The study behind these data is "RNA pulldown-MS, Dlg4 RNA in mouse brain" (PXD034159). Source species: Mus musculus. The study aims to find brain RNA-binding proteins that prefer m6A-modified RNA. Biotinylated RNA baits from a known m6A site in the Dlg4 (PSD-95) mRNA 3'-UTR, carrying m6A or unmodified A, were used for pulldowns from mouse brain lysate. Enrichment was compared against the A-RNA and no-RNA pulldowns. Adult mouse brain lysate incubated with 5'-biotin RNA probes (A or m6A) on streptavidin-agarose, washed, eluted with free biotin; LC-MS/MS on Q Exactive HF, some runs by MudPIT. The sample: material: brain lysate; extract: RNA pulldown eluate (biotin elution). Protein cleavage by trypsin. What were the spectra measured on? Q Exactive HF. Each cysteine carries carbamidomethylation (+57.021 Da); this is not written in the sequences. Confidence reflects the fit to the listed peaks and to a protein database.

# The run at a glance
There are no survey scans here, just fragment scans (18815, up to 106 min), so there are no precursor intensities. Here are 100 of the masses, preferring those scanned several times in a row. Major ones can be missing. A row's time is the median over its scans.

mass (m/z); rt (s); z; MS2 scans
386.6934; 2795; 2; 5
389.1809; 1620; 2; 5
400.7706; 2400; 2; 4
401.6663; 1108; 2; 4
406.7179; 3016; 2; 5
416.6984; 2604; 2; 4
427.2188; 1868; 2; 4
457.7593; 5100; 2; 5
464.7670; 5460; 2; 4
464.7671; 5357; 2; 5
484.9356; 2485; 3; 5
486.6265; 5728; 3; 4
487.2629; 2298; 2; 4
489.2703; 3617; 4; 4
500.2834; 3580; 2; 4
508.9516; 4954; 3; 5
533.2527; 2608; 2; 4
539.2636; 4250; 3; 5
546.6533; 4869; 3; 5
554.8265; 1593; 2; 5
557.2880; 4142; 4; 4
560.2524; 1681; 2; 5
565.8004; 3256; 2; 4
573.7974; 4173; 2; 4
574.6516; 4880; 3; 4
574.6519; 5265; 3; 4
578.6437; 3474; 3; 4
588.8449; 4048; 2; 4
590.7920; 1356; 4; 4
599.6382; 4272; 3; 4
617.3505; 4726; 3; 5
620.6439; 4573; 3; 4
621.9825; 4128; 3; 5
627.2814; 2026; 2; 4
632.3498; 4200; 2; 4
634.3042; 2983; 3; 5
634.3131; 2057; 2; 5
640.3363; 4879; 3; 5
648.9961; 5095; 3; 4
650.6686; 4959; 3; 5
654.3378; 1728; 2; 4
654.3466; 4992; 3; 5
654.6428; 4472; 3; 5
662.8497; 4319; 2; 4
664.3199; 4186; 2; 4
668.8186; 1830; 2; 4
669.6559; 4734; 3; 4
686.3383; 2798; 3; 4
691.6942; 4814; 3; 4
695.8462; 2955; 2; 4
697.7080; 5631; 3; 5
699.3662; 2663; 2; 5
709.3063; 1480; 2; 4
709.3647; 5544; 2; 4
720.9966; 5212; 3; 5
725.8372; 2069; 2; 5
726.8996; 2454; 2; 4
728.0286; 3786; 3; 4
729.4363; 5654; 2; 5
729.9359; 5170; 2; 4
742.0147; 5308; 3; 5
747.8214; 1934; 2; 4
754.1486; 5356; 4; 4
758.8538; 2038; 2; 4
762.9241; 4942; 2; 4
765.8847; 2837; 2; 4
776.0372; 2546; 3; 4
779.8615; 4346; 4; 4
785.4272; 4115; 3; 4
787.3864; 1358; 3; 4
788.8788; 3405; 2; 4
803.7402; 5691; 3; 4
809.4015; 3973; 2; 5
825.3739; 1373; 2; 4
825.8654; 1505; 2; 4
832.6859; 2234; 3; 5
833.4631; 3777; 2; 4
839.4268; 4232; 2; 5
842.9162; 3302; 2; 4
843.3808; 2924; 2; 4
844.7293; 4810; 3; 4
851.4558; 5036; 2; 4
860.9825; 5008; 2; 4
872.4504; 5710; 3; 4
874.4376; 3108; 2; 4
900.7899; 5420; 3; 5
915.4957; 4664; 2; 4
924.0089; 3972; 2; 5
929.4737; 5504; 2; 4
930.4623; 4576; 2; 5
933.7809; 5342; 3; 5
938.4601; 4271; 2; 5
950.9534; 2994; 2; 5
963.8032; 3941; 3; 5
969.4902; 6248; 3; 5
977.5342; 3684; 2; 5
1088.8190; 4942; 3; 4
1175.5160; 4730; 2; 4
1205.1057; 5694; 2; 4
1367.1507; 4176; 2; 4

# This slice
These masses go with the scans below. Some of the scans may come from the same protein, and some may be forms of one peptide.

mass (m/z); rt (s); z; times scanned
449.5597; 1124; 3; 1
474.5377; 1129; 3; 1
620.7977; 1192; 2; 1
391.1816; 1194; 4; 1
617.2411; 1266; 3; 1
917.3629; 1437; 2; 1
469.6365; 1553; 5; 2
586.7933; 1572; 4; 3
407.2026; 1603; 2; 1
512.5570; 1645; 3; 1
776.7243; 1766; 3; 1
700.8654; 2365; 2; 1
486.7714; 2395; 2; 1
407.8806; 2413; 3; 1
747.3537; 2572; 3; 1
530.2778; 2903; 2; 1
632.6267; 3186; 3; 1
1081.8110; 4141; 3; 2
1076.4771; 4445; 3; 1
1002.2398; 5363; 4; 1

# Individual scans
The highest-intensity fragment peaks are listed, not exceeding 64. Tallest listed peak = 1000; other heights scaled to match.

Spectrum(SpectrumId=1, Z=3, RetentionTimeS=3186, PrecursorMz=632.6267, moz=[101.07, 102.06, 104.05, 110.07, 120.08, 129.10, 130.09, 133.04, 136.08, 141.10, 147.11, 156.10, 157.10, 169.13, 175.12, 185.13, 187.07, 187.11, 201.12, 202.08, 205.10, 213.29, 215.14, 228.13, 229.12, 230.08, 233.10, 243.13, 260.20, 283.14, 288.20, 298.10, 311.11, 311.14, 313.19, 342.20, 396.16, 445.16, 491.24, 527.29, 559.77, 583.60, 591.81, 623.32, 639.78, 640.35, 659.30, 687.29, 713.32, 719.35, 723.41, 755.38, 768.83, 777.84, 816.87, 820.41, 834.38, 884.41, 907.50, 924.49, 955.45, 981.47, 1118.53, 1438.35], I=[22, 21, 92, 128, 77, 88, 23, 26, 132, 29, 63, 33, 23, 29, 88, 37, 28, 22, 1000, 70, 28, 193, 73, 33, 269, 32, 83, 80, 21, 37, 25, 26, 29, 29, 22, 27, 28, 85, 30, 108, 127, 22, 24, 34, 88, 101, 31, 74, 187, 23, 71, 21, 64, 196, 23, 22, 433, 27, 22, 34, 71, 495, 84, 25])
Peak identities: y1 +R at 175.12 | y2 +L at 288.20 | y5 +QSH at 640.35 | y6 +D at 755.38 | y7 +E at 884.41 | y8 +P at 981.47 | y8++ at 491.24 | y9 +H at 1118.53 | y9++ at 559.77 | y10++ +C at 639.78 | y11++ +F at 713.32 | y12++ +E at 777.84 | y13++ +L at 834.38 | b2 +DI at 229.12 | b3 +L at 342.20 | y5-NH3 at 623.32 | y12-H2O++ at 768.83 | a2 at 201.12 | LE-CO internal at 215.14 | LE internal at 243.13 | CH internal at 298.10 | FCH internal at 445.16 | imm Q at 101.07 | imm E at 102.06 | imm H at 110.07 | imm F at 120.08 | imm C(cam) at 133.04
Likeliest peptide: DILEFCHPEDQSHLR (99%)
Protein: Aryl hydrocarbon receptor nuclear translocator 2 (Arnt2, Q61324)

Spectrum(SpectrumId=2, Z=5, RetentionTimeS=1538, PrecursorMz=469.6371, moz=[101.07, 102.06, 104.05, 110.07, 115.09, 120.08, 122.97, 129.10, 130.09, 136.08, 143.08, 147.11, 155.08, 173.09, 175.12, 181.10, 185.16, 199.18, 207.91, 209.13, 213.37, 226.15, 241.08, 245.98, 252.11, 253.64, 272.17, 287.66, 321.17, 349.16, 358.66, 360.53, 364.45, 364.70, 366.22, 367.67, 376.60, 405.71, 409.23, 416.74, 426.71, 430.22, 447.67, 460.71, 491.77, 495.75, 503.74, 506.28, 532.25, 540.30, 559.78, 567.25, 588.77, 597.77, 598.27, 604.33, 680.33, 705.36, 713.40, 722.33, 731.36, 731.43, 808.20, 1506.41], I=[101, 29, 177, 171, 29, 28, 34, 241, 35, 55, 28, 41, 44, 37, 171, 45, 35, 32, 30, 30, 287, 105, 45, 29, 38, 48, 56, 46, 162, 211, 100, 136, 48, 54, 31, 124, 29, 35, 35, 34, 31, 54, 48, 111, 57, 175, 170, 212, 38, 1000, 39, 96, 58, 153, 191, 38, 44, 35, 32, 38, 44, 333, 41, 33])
Peak identities: y1 +R at 175.12 | y3 +PH at 409.23 | y4 +P at 506.28 | y4++ at 253.64 | y6 +PK at 731.43 | y6++ at 366.22 | y9++ +GGH at 491.77 | y10++ +P at 540.30 | y10+++ at 360.53 | y12++ +GA at 604.33 | b10++ at 426.71 | b12++ +PG at 503.74 | b14++ +MG at 597.77 | b2-CH4SO at 181.10 | b6-NH3 at 567.25 | b14-H2O++ at 588.77 | PG internal at 155.08 | PK internal at 226.15 | GGH internal at 252.11 | PGGH internal at 349.16 | imm M at 104.05 | imm H at 110.07 | b14++ isotope at 598.27
Likeliest peptide: M[Oxidation]PGGPKPGGGPGMGAPGGHPKPPHR (75%); or MPGGPKPGGGPGM[Oxidation]GAPGGHPKPPHR (15%)
The peaks do not settle the modification site.
Protein: Splicing factor, proline- and glutamine-rich (Sfpq, Q8VIJ6)

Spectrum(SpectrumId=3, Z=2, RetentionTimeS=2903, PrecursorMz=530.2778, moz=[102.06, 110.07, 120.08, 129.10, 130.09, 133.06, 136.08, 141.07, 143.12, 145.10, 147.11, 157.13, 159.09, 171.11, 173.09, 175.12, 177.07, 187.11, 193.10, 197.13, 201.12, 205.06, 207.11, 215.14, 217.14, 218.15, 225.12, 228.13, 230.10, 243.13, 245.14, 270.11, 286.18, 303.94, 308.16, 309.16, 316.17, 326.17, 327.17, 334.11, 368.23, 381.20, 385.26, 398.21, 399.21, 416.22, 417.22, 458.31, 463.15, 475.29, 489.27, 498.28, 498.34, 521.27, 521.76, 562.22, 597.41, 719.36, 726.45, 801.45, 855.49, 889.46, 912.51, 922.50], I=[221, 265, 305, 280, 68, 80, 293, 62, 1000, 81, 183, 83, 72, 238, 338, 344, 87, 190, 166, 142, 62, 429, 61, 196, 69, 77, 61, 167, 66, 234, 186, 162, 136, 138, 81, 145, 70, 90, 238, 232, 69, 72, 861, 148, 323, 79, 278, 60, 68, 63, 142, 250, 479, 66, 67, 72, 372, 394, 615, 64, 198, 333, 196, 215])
Peak identities: y1 +R at 175.12 | y3 +PL at 385.26 | y4 +I at 498.34 | y5 +V at 597.41 | y6 +E at 726.45 | y7 +E at 855.49 | y8 +G at 912.51 | b2 +M[Oxidation]G at 205.06 | b3 +E at 334.11 | b4 +E at 463.15 | b5 +V at 562.22 | y3-NH3 at 368.23 | b2-CH4SO at 141.07 | b3-CH4SO at 270.11 | a2 at 177.07 | precursor-CH4SO++ at 498.28 | precursor-H2O++ at 521.27 | precursor-NH3++ at 521.76 | imm E at 102.06
Likeliest peptide: M[Oxidation]GEEVIPLR (99%)
Protein: La-related protein 7 (Larp7, Q05CL8)

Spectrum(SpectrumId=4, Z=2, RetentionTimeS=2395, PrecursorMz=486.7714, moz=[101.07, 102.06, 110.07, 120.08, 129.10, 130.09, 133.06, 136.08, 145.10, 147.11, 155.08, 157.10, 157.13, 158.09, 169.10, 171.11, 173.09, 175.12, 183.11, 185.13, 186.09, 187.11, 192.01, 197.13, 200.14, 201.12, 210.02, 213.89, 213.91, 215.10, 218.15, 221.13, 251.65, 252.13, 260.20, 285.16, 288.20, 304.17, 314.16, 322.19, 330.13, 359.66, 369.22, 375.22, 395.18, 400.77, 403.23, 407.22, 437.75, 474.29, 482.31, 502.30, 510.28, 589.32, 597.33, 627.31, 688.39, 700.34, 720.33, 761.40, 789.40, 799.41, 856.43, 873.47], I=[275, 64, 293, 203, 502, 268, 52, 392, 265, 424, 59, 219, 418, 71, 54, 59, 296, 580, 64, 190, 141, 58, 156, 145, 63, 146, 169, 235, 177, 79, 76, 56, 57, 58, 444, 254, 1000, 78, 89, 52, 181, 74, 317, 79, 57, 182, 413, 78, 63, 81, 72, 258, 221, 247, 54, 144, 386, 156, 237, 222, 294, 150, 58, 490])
Peak identities: y1 +K at 147.11 | y2 +I at 260.20 | y3 +D at 375.22 | y4 +V at 474.29 | y5 +D at 589.32 | y6 +V at 688.39 | y8 +GQ at 873.47 | b2 +VG at 157.10 | b3 +Q at 285.16 | y1-NH3 at 130.09 | y7-NH3 at 799.41 | y8-NH3 at 856.43 | a2 at 129.10 | DVD internal at 330.13 | imm Q at 101.07
Likeliest peptide: VGQVDVDIK (99%)
Protein: Kinesin-like protein KIF1C (Kif1c, O35071)

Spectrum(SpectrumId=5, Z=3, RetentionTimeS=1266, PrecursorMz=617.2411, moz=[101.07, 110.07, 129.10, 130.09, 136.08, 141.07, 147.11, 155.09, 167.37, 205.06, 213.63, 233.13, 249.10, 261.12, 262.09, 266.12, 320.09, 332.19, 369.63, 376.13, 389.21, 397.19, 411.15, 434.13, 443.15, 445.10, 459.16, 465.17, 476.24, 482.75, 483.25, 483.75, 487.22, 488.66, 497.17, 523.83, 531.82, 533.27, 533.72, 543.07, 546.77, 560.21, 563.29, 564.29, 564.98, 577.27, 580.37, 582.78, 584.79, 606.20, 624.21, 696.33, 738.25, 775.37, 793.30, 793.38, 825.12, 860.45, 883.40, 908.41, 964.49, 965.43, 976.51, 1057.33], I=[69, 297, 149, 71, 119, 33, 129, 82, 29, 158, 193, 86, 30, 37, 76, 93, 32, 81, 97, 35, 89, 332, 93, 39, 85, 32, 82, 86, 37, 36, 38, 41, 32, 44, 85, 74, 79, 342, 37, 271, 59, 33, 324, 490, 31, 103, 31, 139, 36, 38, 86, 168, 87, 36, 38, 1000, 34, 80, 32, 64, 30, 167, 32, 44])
Peak identities: y1 +K at 147.11 | y3 +GQ at 332.19 | y4 +G at 389.21 | y5 +S at 476.24 | y6 +G at 533.27 | y7 +Y at 696.33 | y8 +P at 793.38 | y8++ at 397.19 | y9 +D at 908.41 | y10 +G at 965.43 | b7 at 624.21 | b8 +N at 738.25 | b11 +M[Oxidation]GD at 1057.33 | y1-H2O at 129.10 | y1-NH3 at 130.09 | y8-H2O at 775.37 | b7-H2O at 606.20 | M[Oxidation]G internal at 205.06 | PY-CO internal at 233.13 | PY internal at 261.12 | NM[Oxidation] internal at 262.09 | M[Oxidation]GD internal at 320.09 | NM[Oxidation]GD internal at 434.13 | imm Q at 101.07 | imm Y at 136.08
Likeliest peptide: M[Dioxidation]GGGGTMNM[Oxidation]GDPYGSGGQK (50%); or MGGGGTM[Dioxidation]NM[Oxidation]GDPYGSGGQK (40%); or something unlisted (10%)
The peaks do not settle the modification site.
Protein: Splicing factor, proline- and glutamine-rich (Sfpq, Q8VIJ6)

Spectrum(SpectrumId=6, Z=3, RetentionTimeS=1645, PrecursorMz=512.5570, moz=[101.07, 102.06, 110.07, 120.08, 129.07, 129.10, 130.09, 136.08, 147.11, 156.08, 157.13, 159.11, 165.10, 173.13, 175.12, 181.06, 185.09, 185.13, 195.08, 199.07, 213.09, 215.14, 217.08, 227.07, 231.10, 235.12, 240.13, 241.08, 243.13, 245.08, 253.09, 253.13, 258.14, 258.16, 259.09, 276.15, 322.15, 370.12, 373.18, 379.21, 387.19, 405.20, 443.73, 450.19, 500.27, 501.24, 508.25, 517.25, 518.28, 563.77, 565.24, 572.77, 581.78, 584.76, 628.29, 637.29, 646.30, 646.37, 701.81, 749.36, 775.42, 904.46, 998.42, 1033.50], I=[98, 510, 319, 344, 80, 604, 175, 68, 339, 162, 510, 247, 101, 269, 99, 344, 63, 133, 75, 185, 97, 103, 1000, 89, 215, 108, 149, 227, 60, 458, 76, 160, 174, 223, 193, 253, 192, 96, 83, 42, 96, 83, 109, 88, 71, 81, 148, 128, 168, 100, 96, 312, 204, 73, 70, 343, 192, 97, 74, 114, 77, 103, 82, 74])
Peak identities: y1 +K at 147.11 | y2 +E at 276.15 | y3 +E at 405.20 | y4 +L at 518.28 | y5 +K at 646.37 | y6 +E at 775.42 | y7 +E at 904.46 | y8 +E at 1033.50 | y8++ at 517.25 | y9++ +E at 581.78 | y10++ +E at 646.30 | b2 +DE at 245.08 | y1-H2O at 129.10 | y1-NH3 at 130.09 | y2-H2O at 258.14 | y3-H2O at 387.19 | y4-H2O at 500.27 | y6-H2O++ at 379.21 | y7-H2O++ at 443.73 | y8-H2O++ at 508.25 | y9-H2O++ at 572.77 | y10-H2O++ at 637.29 | y11-H2O++ at 701.81 | b2-H2O at 227.07 | a2 at 217.08 | LE-CO internal at 215.14 | EE-CO internal at 231.10 | EE-H2O internal at 241.08 | LE internal at 243.13 | EE internal at 259.09 | imm E at 102.06
Likeliest peptide: DEEEEEEKLEEK (99%)
Protein: Calnexin (Canx, P35564)

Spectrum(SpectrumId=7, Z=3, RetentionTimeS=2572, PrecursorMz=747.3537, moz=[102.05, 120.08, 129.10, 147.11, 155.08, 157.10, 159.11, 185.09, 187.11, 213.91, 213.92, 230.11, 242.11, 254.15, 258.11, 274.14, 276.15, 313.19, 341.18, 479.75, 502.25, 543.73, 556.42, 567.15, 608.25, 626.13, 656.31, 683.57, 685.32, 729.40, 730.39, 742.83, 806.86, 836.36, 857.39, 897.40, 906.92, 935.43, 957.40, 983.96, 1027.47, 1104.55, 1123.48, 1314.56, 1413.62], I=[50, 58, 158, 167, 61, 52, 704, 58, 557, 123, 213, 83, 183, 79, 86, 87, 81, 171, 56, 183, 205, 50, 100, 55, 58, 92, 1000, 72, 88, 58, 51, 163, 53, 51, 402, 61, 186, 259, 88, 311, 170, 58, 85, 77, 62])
Peak identities: y1 +K at 147.11 | y2 +E at 276.15 | y4 +PE at 502.25 | y8 at 957.40 | y9++ +E at 543.73 | y10++ +E at 608.25 | y11 +V at 1314.56 | y12 +V at 1413.62 | y13++ +A at 742.83 | y14++ +Q at 806.86 | y15++ +T at 857.39 | y16++ +V at 906.92 | y17++ +G at 935.43 | y18++ +P at 983.96 | y18+++ at 656.31 | y19++ +S at 1027.47 | y19+++ at 685.32 | b2 +SV at 187.11 | b3 +S at 274.14 | y1-H2O at 129.10 | a2 at 159.11 | PG internal at 155.08 | GV internal at 157.10 | SP internal at 185.09 | TQ internal at 230.11 | SPG internal at 242.11 | PGV internal at 254.15 | VSPG internal at 341.18 | imm E at 102.05
Likeliest peptide: SVSPGVTQAVVEEHCASPEEK (99%)
Protein: Microtubule-associated protein 1B (Map1b, P14873)

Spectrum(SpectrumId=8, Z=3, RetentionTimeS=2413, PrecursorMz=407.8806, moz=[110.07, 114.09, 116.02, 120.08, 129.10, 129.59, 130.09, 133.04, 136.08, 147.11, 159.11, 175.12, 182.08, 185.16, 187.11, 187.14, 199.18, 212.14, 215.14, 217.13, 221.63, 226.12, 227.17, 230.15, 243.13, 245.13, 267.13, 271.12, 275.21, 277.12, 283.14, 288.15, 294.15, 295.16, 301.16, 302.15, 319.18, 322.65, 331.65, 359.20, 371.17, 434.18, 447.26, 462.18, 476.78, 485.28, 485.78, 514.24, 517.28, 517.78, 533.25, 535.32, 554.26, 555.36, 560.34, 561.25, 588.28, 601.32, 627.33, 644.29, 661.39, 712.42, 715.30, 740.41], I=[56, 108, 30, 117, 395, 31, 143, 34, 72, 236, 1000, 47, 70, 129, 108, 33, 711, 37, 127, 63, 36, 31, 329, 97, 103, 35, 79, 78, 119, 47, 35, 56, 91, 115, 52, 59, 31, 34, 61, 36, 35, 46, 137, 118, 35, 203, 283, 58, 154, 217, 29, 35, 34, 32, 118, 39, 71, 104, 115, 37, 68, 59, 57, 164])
Peak identities: y1 +K at 147.11 | y2 +K at 275.21 | y4 +GD at 447.26 | y5 +L at 560.34 | y6 +T at 661.39 | b2 +PF at 245.13 | b3 +G at 302.15 | b4 +C at 462.18 | b5 +V at 561.25 | y1-H2O at 129.10 | y1-NH3 at 130.09 | y2-NH3++ at 129.59 | y3-NH3++ at 187.11 | b6-H2O at 644.29 | a2 at 217.13 | a4 at 434.18 | a5 at 533.25 | imm F at 120.08 | imm C(cam) at 133.04
Likeliest peptide: PFGCVTLGDKK (99%)
Protein: CaM kinase-like vesicle-associated protein (Camkv, Q3UHL1)

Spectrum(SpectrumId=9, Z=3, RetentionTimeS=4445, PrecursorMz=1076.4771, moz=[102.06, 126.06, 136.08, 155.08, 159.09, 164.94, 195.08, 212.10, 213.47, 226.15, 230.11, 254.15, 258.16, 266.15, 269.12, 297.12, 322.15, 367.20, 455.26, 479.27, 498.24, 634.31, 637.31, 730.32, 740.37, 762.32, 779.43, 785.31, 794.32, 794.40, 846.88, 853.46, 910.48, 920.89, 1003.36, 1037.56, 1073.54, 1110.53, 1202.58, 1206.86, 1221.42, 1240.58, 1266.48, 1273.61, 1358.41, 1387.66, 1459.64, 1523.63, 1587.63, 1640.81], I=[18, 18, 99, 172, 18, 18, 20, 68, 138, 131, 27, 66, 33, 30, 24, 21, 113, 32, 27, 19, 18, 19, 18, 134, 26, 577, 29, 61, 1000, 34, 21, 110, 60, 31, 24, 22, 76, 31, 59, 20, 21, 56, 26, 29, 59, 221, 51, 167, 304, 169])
Peak identities: y2 +M[Oxidation]R at 322.15 | y9 at 1003.36 | y11 +MS at 1221.42 | y15 at 1587.63 | y15++ at 794.32 | y18++ +PGV at 920.89 | b4 at 455.26 | b9 at 740.37 | b10 +I at 853.46 | b11 +G at 910.48 | b12 +Y at 1073.54 | b13 +E at 1202.58 | b14 +A at 1273.61 | b15 +N at 1387.66 | b18 +PGV at 1640.81 | y2-CH4SO at 258.16 | y15-CH4SO at 1523.63 | y15-CH4SO++ at 762.32 | y15-H2O++ at 785.31 | PG internal at 155.08 | NP internal at 212.10 | PGV internal at 254.15 | PPA internal at 266.15 | NPG internal at 269.12 | PPAT internal at 367.20 | PPATM internal at 498.24 | imm E at 102.06 | imm Y at 136.08
Likeliest peptide: FPPLGGGGGIGYEANPGVPPATMSGSMM[Oxidation]GSDM[Oxidation]R (40%); or FPPLGGGGGIGYEANPGVPPATMSGSM[Oxidation]MGSDM[Oxidation]R (40%); or something unlisted (20%)
The peaks do not settle the modification site.
Protein: Splicing factor, proline- and glutamine-rich (Sfpq, Q8VIJ6)

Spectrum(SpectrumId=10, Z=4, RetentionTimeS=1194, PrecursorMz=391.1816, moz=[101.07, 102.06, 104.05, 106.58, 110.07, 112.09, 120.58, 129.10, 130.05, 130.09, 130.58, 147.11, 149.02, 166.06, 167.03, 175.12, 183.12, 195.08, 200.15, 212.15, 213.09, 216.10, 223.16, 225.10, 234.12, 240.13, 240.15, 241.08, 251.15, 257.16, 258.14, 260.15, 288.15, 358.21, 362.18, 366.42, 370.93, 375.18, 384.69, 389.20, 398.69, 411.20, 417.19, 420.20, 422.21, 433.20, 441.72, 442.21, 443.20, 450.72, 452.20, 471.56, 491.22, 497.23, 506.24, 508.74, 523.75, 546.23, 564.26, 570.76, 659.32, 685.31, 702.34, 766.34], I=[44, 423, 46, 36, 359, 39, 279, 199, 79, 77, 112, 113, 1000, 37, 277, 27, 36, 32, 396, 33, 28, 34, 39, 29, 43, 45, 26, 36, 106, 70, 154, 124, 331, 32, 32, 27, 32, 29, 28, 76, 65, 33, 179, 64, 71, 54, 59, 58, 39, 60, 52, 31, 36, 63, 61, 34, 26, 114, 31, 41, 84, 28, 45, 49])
Peak identities: y1 +K at 147.11 | y3 +M[Oxidation]Q at 422.21 | y6 +SQE at 766.34 | y7++ +H at 452.20 | y8++ +L at 508.74 | b2 +RM at 288.15 | b3 +E at 417.19 | b4 +E at 546.23 | b5 +L at 659.32 | b6++ +H at 398.69 | b7++ +S at 442.21 | b8++ +Q at 506.24 | b9++ +E at 570.76 | y1-H2O at 129.10 | y1-NH3 at 130.09 | y2-H2O at 257.16 | y2-NH3 at 258.14 | y3-CH4SO at 358.21 | y6-CH4SO at 702.34 | y7-CH4SO++ at 420.20 | y7-H2O++ at 443.20 | y9-H2O++ at 564.26 | b7-H2O++ at 433.20 | b8-H2O++ at 497.23 | a2 at 260.15 | a3 at 389.20 | precursor-CH4SO++++ at 375.18 | imm Q at 101.07 | imm E at 102.06 | imm M at 104.05 | imm H at 110.07 | imm R-NH3 at 112.09
Likeliest peptide: RMEELHSQEM[Oxidation]QK (99%)
Protein: Splicing factor, proline- and glutamine-rich (Sfpq, Q8VIJ6)

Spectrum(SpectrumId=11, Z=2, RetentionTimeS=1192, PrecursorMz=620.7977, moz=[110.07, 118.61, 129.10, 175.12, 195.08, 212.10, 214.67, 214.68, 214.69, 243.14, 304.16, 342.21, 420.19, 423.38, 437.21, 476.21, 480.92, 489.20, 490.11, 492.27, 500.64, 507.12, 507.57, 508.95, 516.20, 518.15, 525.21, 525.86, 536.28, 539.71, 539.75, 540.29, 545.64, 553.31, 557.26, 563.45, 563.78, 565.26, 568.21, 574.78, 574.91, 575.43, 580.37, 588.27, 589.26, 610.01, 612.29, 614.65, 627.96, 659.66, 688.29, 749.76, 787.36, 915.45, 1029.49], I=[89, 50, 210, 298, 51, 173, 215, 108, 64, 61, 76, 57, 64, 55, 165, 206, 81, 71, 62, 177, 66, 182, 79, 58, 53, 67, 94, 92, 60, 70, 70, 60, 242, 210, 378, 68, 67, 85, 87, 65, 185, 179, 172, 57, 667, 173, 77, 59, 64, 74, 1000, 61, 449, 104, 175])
Peak identities: y1 +R at 175.12 | y4 +GED at 476.21 | y6 +PD at 688.29 | y7 +V at 787.36 | y8 +K at 915.45 | y9 +N at 1029.49 | y10++ +P at 563.78 | b2 +NP at 212.10 | b5 +NKV at 553.31 | b2-NH3 at 195.08 | b4-NH3 at 437.21 | b5-NH3 at 536.28 | precursor-NH3++ at 612.29 | NKV internal at 342.21
Likeliest peptide: NPNKVPDGEDR (99%)
Protein: Reticulon-3 (Rtn3, Q9ES97)

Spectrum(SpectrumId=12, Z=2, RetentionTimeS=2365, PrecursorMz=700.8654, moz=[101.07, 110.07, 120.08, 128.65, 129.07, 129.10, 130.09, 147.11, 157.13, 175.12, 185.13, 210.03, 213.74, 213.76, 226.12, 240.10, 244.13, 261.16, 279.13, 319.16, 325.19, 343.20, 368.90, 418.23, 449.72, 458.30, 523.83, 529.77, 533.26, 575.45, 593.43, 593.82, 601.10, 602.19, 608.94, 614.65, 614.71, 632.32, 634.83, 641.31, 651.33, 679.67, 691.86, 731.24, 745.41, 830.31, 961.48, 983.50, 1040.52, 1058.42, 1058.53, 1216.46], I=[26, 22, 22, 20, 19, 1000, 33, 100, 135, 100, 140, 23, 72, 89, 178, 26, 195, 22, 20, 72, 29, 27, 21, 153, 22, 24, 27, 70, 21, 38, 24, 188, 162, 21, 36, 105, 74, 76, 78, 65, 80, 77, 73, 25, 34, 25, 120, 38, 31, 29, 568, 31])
Peak identities: y1 +K at 147.11 | y3 +GD at 319.16 | y4 +V at 418.23 | y5 +D at 533.26 | y6 +V at 632.32 | y7 +I at 745.41 | y9 +SE at 961.48 | y10 +P at 1058.53 | y10++ at 529.77 | y11++ +K at 593.82 | y12++ +D at 651.33 | b3 +VDK at 343.20 | b9 at 983.50 | y1-H2O at 129.10 | y1-NH3 at 130.09 | y2-H2O at 244.13 | y10-H2O at 1040.52 | b3-H2O at 325.19 | precursor-H2O++ at 691.86 | PSEIVD internal at 641.31
Likeliest peptide: VDKPSEIVDVGDK (99%)
Protein: Zinc finger CCHC domain-containing protein 17 (Zcchc17, Q9ESX4)

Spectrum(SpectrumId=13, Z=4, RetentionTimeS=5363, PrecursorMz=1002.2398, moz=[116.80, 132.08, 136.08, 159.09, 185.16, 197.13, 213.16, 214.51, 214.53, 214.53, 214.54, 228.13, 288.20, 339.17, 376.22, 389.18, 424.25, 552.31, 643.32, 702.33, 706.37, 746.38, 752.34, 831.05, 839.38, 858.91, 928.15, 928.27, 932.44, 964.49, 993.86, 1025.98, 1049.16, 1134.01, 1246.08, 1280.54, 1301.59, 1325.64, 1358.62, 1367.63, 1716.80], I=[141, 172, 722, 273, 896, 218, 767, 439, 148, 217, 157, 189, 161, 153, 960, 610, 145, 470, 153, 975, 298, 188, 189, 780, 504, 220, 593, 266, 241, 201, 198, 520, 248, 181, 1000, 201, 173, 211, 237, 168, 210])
Peak identities: y6 at 702.33 | y7 +H at 839.38 | y11 at 1358.62 | y15 at 1716.80 | y15++ at 858.91 | y16++ +F at 932.44 | y21++ at 1246.08 | y21+++ at 831.05 | b2 +VI at 213.16 | b3 +Y at 376.22 | b9 at 964.49 | y22-NH3++ at 1301.59 | b7-H2O at 746.38 | a2 at 185.16 | PV internal at 197.13 | LN internal at 228.13 | PVLN internal at 424.25 | PVLNQ internal at 552.31 | imm Y at 136.08 | imm W at 159.09
Likeliest peptide: VIYVSDSVTPVLNQPQSEWFGSTLYEQVHPDDVEK (90%)
Protein: Aryl hydrocarbon receptor nuclear translocator 2 (Arnt2, Q61324)

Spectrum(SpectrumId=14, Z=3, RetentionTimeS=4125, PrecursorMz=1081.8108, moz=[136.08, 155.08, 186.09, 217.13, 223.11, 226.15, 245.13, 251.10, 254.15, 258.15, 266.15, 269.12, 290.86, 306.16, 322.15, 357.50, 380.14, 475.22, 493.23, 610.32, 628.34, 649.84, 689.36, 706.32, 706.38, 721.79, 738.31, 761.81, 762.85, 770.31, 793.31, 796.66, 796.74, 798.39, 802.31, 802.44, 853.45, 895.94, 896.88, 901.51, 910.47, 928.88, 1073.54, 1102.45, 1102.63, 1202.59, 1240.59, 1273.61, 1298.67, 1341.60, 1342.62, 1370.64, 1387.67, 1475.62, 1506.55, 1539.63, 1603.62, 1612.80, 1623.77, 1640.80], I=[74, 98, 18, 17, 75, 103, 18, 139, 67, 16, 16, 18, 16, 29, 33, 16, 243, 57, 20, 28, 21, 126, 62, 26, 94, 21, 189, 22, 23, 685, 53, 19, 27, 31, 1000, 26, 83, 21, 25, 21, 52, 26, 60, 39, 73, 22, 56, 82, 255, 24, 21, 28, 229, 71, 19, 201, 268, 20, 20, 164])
Peak identities: y2 +MR at 306.16 | y14 at 1506.55 | y15 +P at 1603.62 | y15++ at 802.31 | y18++ +PGV at 928.88 | b2 +FP at 245.13 | b10 at 853.45 | b11 +G at 910.47 | b12 +Y at 1073.54 | b13 +E at 1202.59 | b14 +A at 1273.61 | b15 +N at 1387.67 | b18 +PGV at 1640.80 | y15-CH4SO at 1539.63 | y15-CH4SO++ at 770.31 | y15-H2O++ at 793.31 | y18-CH4SO++ at 896.88 | b15-NH3 at 1370.64 | b18-NH3 at 1623.77 | a2 at 217.13 | a18 at 1612.80 | PG internal at 155.08 | AN internal at 186.09 | PGV internal at 254.15 | PPA internal at 266.15 | NPG internal at 269.12 | imm Y at 136.08
Likeliest peptide: FPPLGGGGGIGYEANPGVPPATM[Dioxidation]SGSMM[Oxidation]GSDMR (15%); or FPPLGGGGGIGYEANPGVPPATM[Dioxidation]SGSM[Oxidation]MGSDMR (15%); or FPPLGGGGGIGYEANPGVPPATM[Dioxidation]SGSMMGSDM[Oxidation]R (5%); or something unlisted (65%)
The peaks do not settle the modification site.
Protein: Splicing factor, proline- and glutamine-rich (Sfpq, Q8VIJ6), if the peptide is right

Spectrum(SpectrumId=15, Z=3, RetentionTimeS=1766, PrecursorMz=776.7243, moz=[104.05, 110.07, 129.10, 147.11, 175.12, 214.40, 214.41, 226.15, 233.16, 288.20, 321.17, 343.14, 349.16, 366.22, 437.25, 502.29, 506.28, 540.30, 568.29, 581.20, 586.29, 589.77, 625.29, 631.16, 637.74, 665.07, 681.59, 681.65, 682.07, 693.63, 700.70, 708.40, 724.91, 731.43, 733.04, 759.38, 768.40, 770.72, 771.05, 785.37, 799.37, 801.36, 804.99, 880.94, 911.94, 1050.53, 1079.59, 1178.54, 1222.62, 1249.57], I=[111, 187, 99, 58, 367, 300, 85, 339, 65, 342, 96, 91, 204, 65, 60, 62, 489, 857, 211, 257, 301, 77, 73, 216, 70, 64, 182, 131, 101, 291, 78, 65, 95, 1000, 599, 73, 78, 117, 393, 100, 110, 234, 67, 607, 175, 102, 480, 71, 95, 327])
Peak identities: y1 +R at 175.12 | y4 +PPH at 506.28 | y6 +PK at 731.43 | y6++ at 366.22 | y10 at 1079.59 | y10++ at 540.30 | y19++ at 880.94 | y23++ at 1050.53 | y23+++ at 700.70 | y24+++ +P at 733.04 | b4 at 343.14 | b6 +PK at 568.29 | b14 at 1178.54 | b14++ at 589.77 | b15 +A at 1249.57 | b15++ at 625.29 | b19++ at 799.37 | b21++ +PK at 911.94 | precursor-H2O+++ at 770.72 | precursor-NH3+++ at 771.05 | PK internal at 226.15 | PGGH internal at 349.16 | PGGPK internal at 437.25 | imm M at 104.05 | imm H at 110.07
Likeliest peptide: MPGGPKPGGGPGMGAPGGHPKPPHR (90%)
Protein: Splicing factor, proline- and glutamine-rich (Sfpq, Q8VIJ6)

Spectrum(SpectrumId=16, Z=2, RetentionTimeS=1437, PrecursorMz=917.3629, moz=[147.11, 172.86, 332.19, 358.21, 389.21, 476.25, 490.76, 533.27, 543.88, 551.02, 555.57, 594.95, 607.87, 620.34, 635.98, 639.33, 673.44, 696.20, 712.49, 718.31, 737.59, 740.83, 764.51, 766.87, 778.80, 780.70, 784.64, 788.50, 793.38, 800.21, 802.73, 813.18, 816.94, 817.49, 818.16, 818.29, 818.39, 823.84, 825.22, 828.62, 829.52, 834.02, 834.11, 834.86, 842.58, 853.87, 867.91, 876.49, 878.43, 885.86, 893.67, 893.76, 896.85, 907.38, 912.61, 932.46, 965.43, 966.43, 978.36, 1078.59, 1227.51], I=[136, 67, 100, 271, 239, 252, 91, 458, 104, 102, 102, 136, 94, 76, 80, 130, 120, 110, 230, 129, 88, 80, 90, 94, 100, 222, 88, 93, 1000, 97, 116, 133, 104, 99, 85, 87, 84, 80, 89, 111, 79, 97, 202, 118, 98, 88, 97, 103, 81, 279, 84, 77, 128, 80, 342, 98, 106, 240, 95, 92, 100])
Peak identities: y1 +K at 147.11 | y3 +GQ at 332.19 | y4 +G at 389.21 | y5 +S at 476.25 | y6 +G at 533.27 | y8 +PY at 793.38 | y10 +GD at 965.43
Likeliest peptide: MGGGGTM[Oxidation]NM[Oxidation]GDPYGSGGQK (45%); or M[Oxidation]GGGGTMNM[Oxidation]GDPYGSGGQK (20%); or M[Oxidation]GGGGTM[Oxidation]NMGDPYGSGGQK (20%)
The peaks do not settle the modification site.
Protein: Splicing factor, proline- and glutamine-rich (Sfpq, Q8VIJ6)

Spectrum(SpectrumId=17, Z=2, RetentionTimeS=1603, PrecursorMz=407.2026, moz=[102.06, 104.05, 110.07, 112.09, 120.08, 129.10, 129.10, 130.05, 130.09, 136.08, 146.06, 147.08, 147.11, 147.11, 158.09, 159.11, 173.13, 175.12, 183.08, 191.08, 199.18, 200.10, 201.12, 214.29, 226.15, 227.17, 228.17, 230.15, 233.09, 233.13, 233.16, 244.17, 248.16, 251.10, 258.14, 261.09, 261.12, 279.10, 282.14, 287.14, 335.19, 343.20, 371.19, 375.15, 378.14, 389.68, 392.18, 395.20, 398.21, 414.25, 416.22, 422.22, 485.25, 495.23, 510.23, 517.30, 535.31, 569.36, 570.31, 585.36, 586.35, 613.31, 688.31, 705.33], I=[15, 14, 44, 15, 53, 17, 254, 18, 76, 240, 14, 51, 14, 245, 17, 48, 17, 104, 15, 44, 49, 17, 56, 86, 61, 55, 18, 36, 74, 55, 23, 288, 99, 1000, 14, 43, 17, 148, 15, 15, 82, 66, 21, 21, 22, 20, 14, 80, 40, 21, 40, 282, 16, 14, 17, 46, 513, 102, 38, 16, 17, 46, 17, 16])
Peak identities: y1 +K at 147.11 | y2 +T at 248.16 | y3 +S at 335.19 | y4 +S at 422.22 | y5 +L at 535.31 | b2 +DY at 279.10 | b3 +L at 392.18 | y1-H2O at 129.10 | y1-NH3 at 130.09 | y2-H2O at 230.15 | y5-H2O at 517.30 | b2-H2O at 261.09 | a2 at 251.10 | LS-CO internal at 173.13 | LS internal at 201.12 | imm Y at 136.08
Likeliest peptide: DYLSSTK (99%)
Protein: Reticulon-3 (Rtn3, Q9ES97)

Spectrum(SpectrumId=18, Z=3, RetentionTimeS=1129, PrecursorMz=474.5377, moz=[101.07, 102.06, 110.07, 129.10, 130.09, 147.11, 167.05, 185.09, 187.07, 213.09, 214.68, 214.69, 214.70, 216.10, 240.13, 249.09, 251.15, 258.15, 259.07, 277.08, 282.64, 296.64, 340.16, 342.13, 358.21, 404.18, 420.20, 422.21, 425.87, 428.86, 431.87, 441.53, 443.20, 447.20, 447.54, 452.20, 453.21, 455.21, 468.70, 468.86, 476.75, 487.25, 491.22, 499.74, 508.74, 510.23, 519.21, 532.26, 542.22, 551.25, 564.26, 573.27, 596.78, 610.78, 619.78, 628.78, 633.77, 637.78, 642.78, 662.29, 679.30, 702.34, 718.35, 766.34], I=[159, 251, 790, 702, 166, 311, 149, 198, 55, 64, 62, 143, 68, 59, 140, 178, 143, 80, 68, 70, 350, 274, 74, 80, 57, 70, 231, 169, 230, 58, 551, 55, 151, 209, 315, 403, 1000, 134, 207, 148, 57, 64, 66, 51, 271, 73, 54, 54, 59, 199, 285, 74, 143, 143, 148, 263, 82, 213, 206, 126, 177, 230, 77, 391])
Relative to scan 10, the neutral mass is about 140.11 Da lighter. Recurring here: scan 10's y1, y3, y6, y7++ and y8++. Shifted by that mass: scan 10's b3 to 277.08 (b2 here), b5 to 519.21 (b4 here).
Peak identities: y1 +K at 147.11 | y3 +M[Oxidation]Q at 422.21 | y4 +E at 551.25 | y5 +Q at 679.30 | y5++ at 340.16 | y6 +S at 766.34 | y7++ +H at 452.20 | y8++ +L at 508.74 | y9++ +E at 573.27 | y10++ +E at 637.78 | b2 +M[Oxidation]E at 277.08 | b4 +EL at 519.21 | y1-H2O at 129.10 | y1-NH3 at 130.09 | y2-NH3 at 258.15 | y3-CH4SO at 358.21 | y4-CH4SO at 487.25 | y5-NH3 at 662.29 | y6-CH4SO at 702.34 | y7-CH4SO++ at 420.20 | y7-H2O++ at 443.20 | y8-CH4SO++ at 476.75 | y8-H2O++ at 499.74 | y9-H2O++ at 564.26 | y10-H2O++ at 628.78 | b2-CH4SO at 213.09 | b2-H2O at 259.07 | b3-CH4SO at 342.13 | b4-CH4SO at 455.21 | a2 at 249.09 | precursor-CH4SO+++ at 453.21 | precursor-NH3+++ at 468.86 | imm Q at 101.07 | imm E at 102.06 | imm H at 110.07
Likeliest peptide: M[Oxidation]EELHSQEM[Oxidation]QK (99%)
Protein: Splicing factor, proline- and glutamine-rich (Sfpq, Q8VIJ6)

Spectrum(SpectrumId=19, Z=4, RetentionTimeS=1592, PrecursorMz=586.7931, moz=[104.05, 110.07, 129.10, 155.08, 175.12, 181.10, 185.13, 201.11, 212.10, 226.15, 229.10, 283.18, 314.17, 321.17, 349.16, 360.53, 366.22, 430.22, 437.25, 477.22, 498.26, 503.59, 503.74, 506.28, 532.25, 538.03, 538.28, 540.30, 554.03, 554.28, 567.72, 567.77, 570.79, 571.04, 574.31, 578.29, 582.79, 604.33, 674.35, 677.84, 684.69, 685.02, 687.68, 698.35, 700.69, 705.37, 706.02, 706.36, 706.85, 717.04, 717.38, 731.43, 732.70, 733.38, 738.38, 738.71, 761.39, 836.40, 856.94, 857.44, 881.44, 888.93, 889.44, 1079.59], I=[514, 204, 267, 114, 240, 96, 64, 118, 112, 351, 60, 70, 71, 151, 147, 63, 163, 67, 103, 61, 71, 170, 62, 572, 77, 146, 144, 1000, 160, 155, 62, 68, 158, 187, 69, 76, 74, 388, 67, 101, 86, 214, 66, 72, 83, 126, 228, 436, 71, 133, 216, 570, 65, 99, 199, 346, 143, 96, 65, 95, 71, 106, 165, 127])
Compared with scan 15, this peptide measures about 15.99 Da heavier. Recurring here: scan 15's y1, y4, y6, y6++, y10 and y10++. Shifted by that mass, divided by the ion's charge: that scan's y19++ to 888.93, y23+++ to 706.02, y24+++ to 738.38.
Peak identities: y1 +R at 175.12 | y4 +PPH at 506.28 | y6 +PK at 731.43 | y6++ at 366.22 | y10 at 1079.59 | y10++ at 540.30 | y10+++ at 360.53 | y12++ +GA at 604.33 | y13++ +M[Oxidation] at 677.84 | y14++ +G at 706.36 | y15+++ +P at 503.59 | y19++ at 888.93 | y23+++ at 706.02 | y24+++ +P at 738.38 | y24++++ at 554.03 | b2 +MP at 229.10 | b10 at 836.40 | y14-CH4SO++ at 674.35 | y19-CH4SO++ at 856.94 | a2 at 201.11 | precursor-CH4SO++++ at 570.79 | PG internal at 155.08 | PGG internal at 212.10 | PK internal at 226.15 | GPK internal at 283.18 | PGGH internal at 349.16 | PGGPK internal at 437.25 | PGGHPK internal at 574.31 | imm M at 104.05 | imm H at 110.07 | y24++++ isotope at 554.28 | precursor-CH4SO++++ isotope at 571.04 | y24+++ isotope at 738.71 | y19-CH4SO++ isotope at 857.44 | y19++ isotope at 889.44
Likeliest peptide: MPGGPKPGGGPGM[Oxidation]GAPGGHPKPPHR (90%)
Protein: Splicing factor, proline- and glutamine-rich (Sfpq, Q8VIJ6)

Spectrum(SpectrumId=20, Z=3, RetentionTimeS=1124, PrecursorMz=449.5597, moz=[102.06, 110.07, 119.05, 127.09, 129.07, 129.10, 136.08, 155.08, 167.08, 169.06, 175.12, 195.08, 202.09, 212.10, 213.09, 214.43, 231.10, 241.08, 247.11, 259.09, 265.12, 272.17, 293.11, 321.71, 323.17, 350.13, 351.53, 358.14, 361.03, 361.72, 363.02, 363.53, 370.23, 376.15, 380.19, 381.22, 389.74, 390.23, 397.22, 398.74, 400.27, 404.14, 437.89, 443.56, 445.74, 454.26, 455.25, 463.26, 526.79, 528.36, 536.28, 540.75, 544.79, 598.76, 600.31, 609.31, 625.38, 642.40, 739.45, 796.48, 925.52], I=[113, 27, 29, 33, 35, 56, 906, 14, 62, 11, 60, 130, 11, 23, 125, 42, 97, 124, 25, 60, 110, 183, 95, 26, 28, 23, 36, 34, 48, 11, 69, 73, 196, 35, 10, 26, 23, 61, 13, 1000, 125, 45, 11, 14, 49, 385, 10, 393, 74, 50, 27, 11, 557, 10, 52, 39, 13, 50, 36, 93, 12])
Peak identities: y1 +R at 175.12 | y2 +P at 272.17 | y3 +K at 400.27 | y4 +K at 528.36 | y5 +N at 642.40 | y5++ at 321.71 | y6 +P at 739.45 | y6++ at 370.23 | y7 +G at 796.48 | y7++ at 398.74 | y8 +E at 925.52 | y8++ at 463.26 | y9++ +Y at 544.79 | y9+++ at 363.53 | y10++ +E at 609.31 | b2 +EE at 259.09 | y5-NH3 at 625.38 | y6-NH3++ at 361.72 | y7-NH3++ at 390.23 | y8-H2O++ at 454.26 | y9-NH3++ at 536.28 | y10-H2O++ at 600.31 | b2-H2O at 241.08 | b3-H2O at 404.14 | a1 at 102.06 | a2 at 231.10 | precursor-H2O+++ at 443.56 | GP-CO internal at 127.09 | GP internal at 155.08 | PN internal at 212.10 | EY-CO internal at 265.12 | EY internal at 293.11 | YEG internal at 350.13 | GPNK internal at 397.22 | imm Y at 136.08
Likeliest peptide: EEYEGPNKKPR (99%)
Protein: Splicing factor, proline- and glutamine-rich (Sfpq, Q8VIJ6)

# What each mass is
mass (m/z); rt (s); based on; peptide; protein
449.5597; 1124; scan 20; EEYEGPNKKPR; Sfpq
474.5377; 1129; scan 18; M[Oxidation]EELHSQEM[Oxidation]QK; Sfpq
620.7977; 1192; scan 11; NPNKVPDGEDR; Rtn3
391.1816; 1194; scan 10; RMEELHSQEM[Oxidation]QK; Sfpq
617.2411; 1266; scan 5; M[Dioxidation]GGGGTMNM[Oxidation]GDPYGSGGQK (site uncertain); Sfpq
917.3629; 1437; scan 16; MGGGGTM[Oxidation]NM[Oxidation]GDPYGSGGQK (site uncertain); Sfpq
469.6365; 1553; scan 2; M[Oxidation]PGGPKPGGGPGMGAPGGHPKPPHR (site uncertain); Sfpq
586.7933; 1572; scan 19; MPGGPKPGGGPGM[Oxidation]GAPGGHPKPPHR; Sfpq
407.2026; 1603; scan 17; DYLSSTK; Rtn3
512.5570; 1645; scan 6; DEEEEEEKLEEK; Canx
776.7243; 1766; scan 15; MPGGPKPGGGPGMGAPGGHPKPPHR; Sfpq
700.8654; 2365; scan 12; VDKPSEIVDVGDK; Zcchc17
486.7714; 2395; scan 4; VGQVDVDIK; Kif1c
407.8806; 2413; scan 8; PFGCVTLGDKK; Camkv
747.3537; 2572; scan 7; SVSPGVTQAVVEEHCASPEEK; Map1b
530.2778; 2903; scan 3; M[Oxidation]GEEVIPLR; Larp7
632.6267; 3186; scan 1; DILEFCHPEDQSHLR; Arnt2
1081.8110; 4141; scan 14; FPPLGGGGGIGYEANPGVPPATM[Dioxidation]SGSMM[Oxidation]GSDMR (only a guess); Sfpq, if the peptide is right
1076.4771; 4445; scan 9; FPPLGGGGGIGYEANPGVPPATMSGSMM[Oxidation]GSDM[Oxidation]R (site uncertain); Sfpq
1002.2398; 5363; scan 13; VIYVSDSVTPVLNQPQSEWFGSTLYEQVHPDDVEK; Arnt2

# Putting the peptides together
- Scans 1 and 13: 2 peptides of Aryl hydrocarbon receptor nuclear translocator 2 (Arnt2, Q61324). These scans cover residues 160-194 and 369-383 of its 712 residues.
- Scans 2, 5, 9, 10, 15, 16, 18, 19 and 20: 6 peptides of Splicing factor, proline- and glutamine-rich (Sfpq, Q8VIJ6). These scans cover residues 204-228, 540-551, 604-655 and 688-698 of its 699 residues. Scan 14 may belong here too.
- Scans 11 and 17: 2 peptides of Reticulon-3 (Rtn3, Q9ES97). These scans cover residues 188-198 and 403-409 of its 964 residues.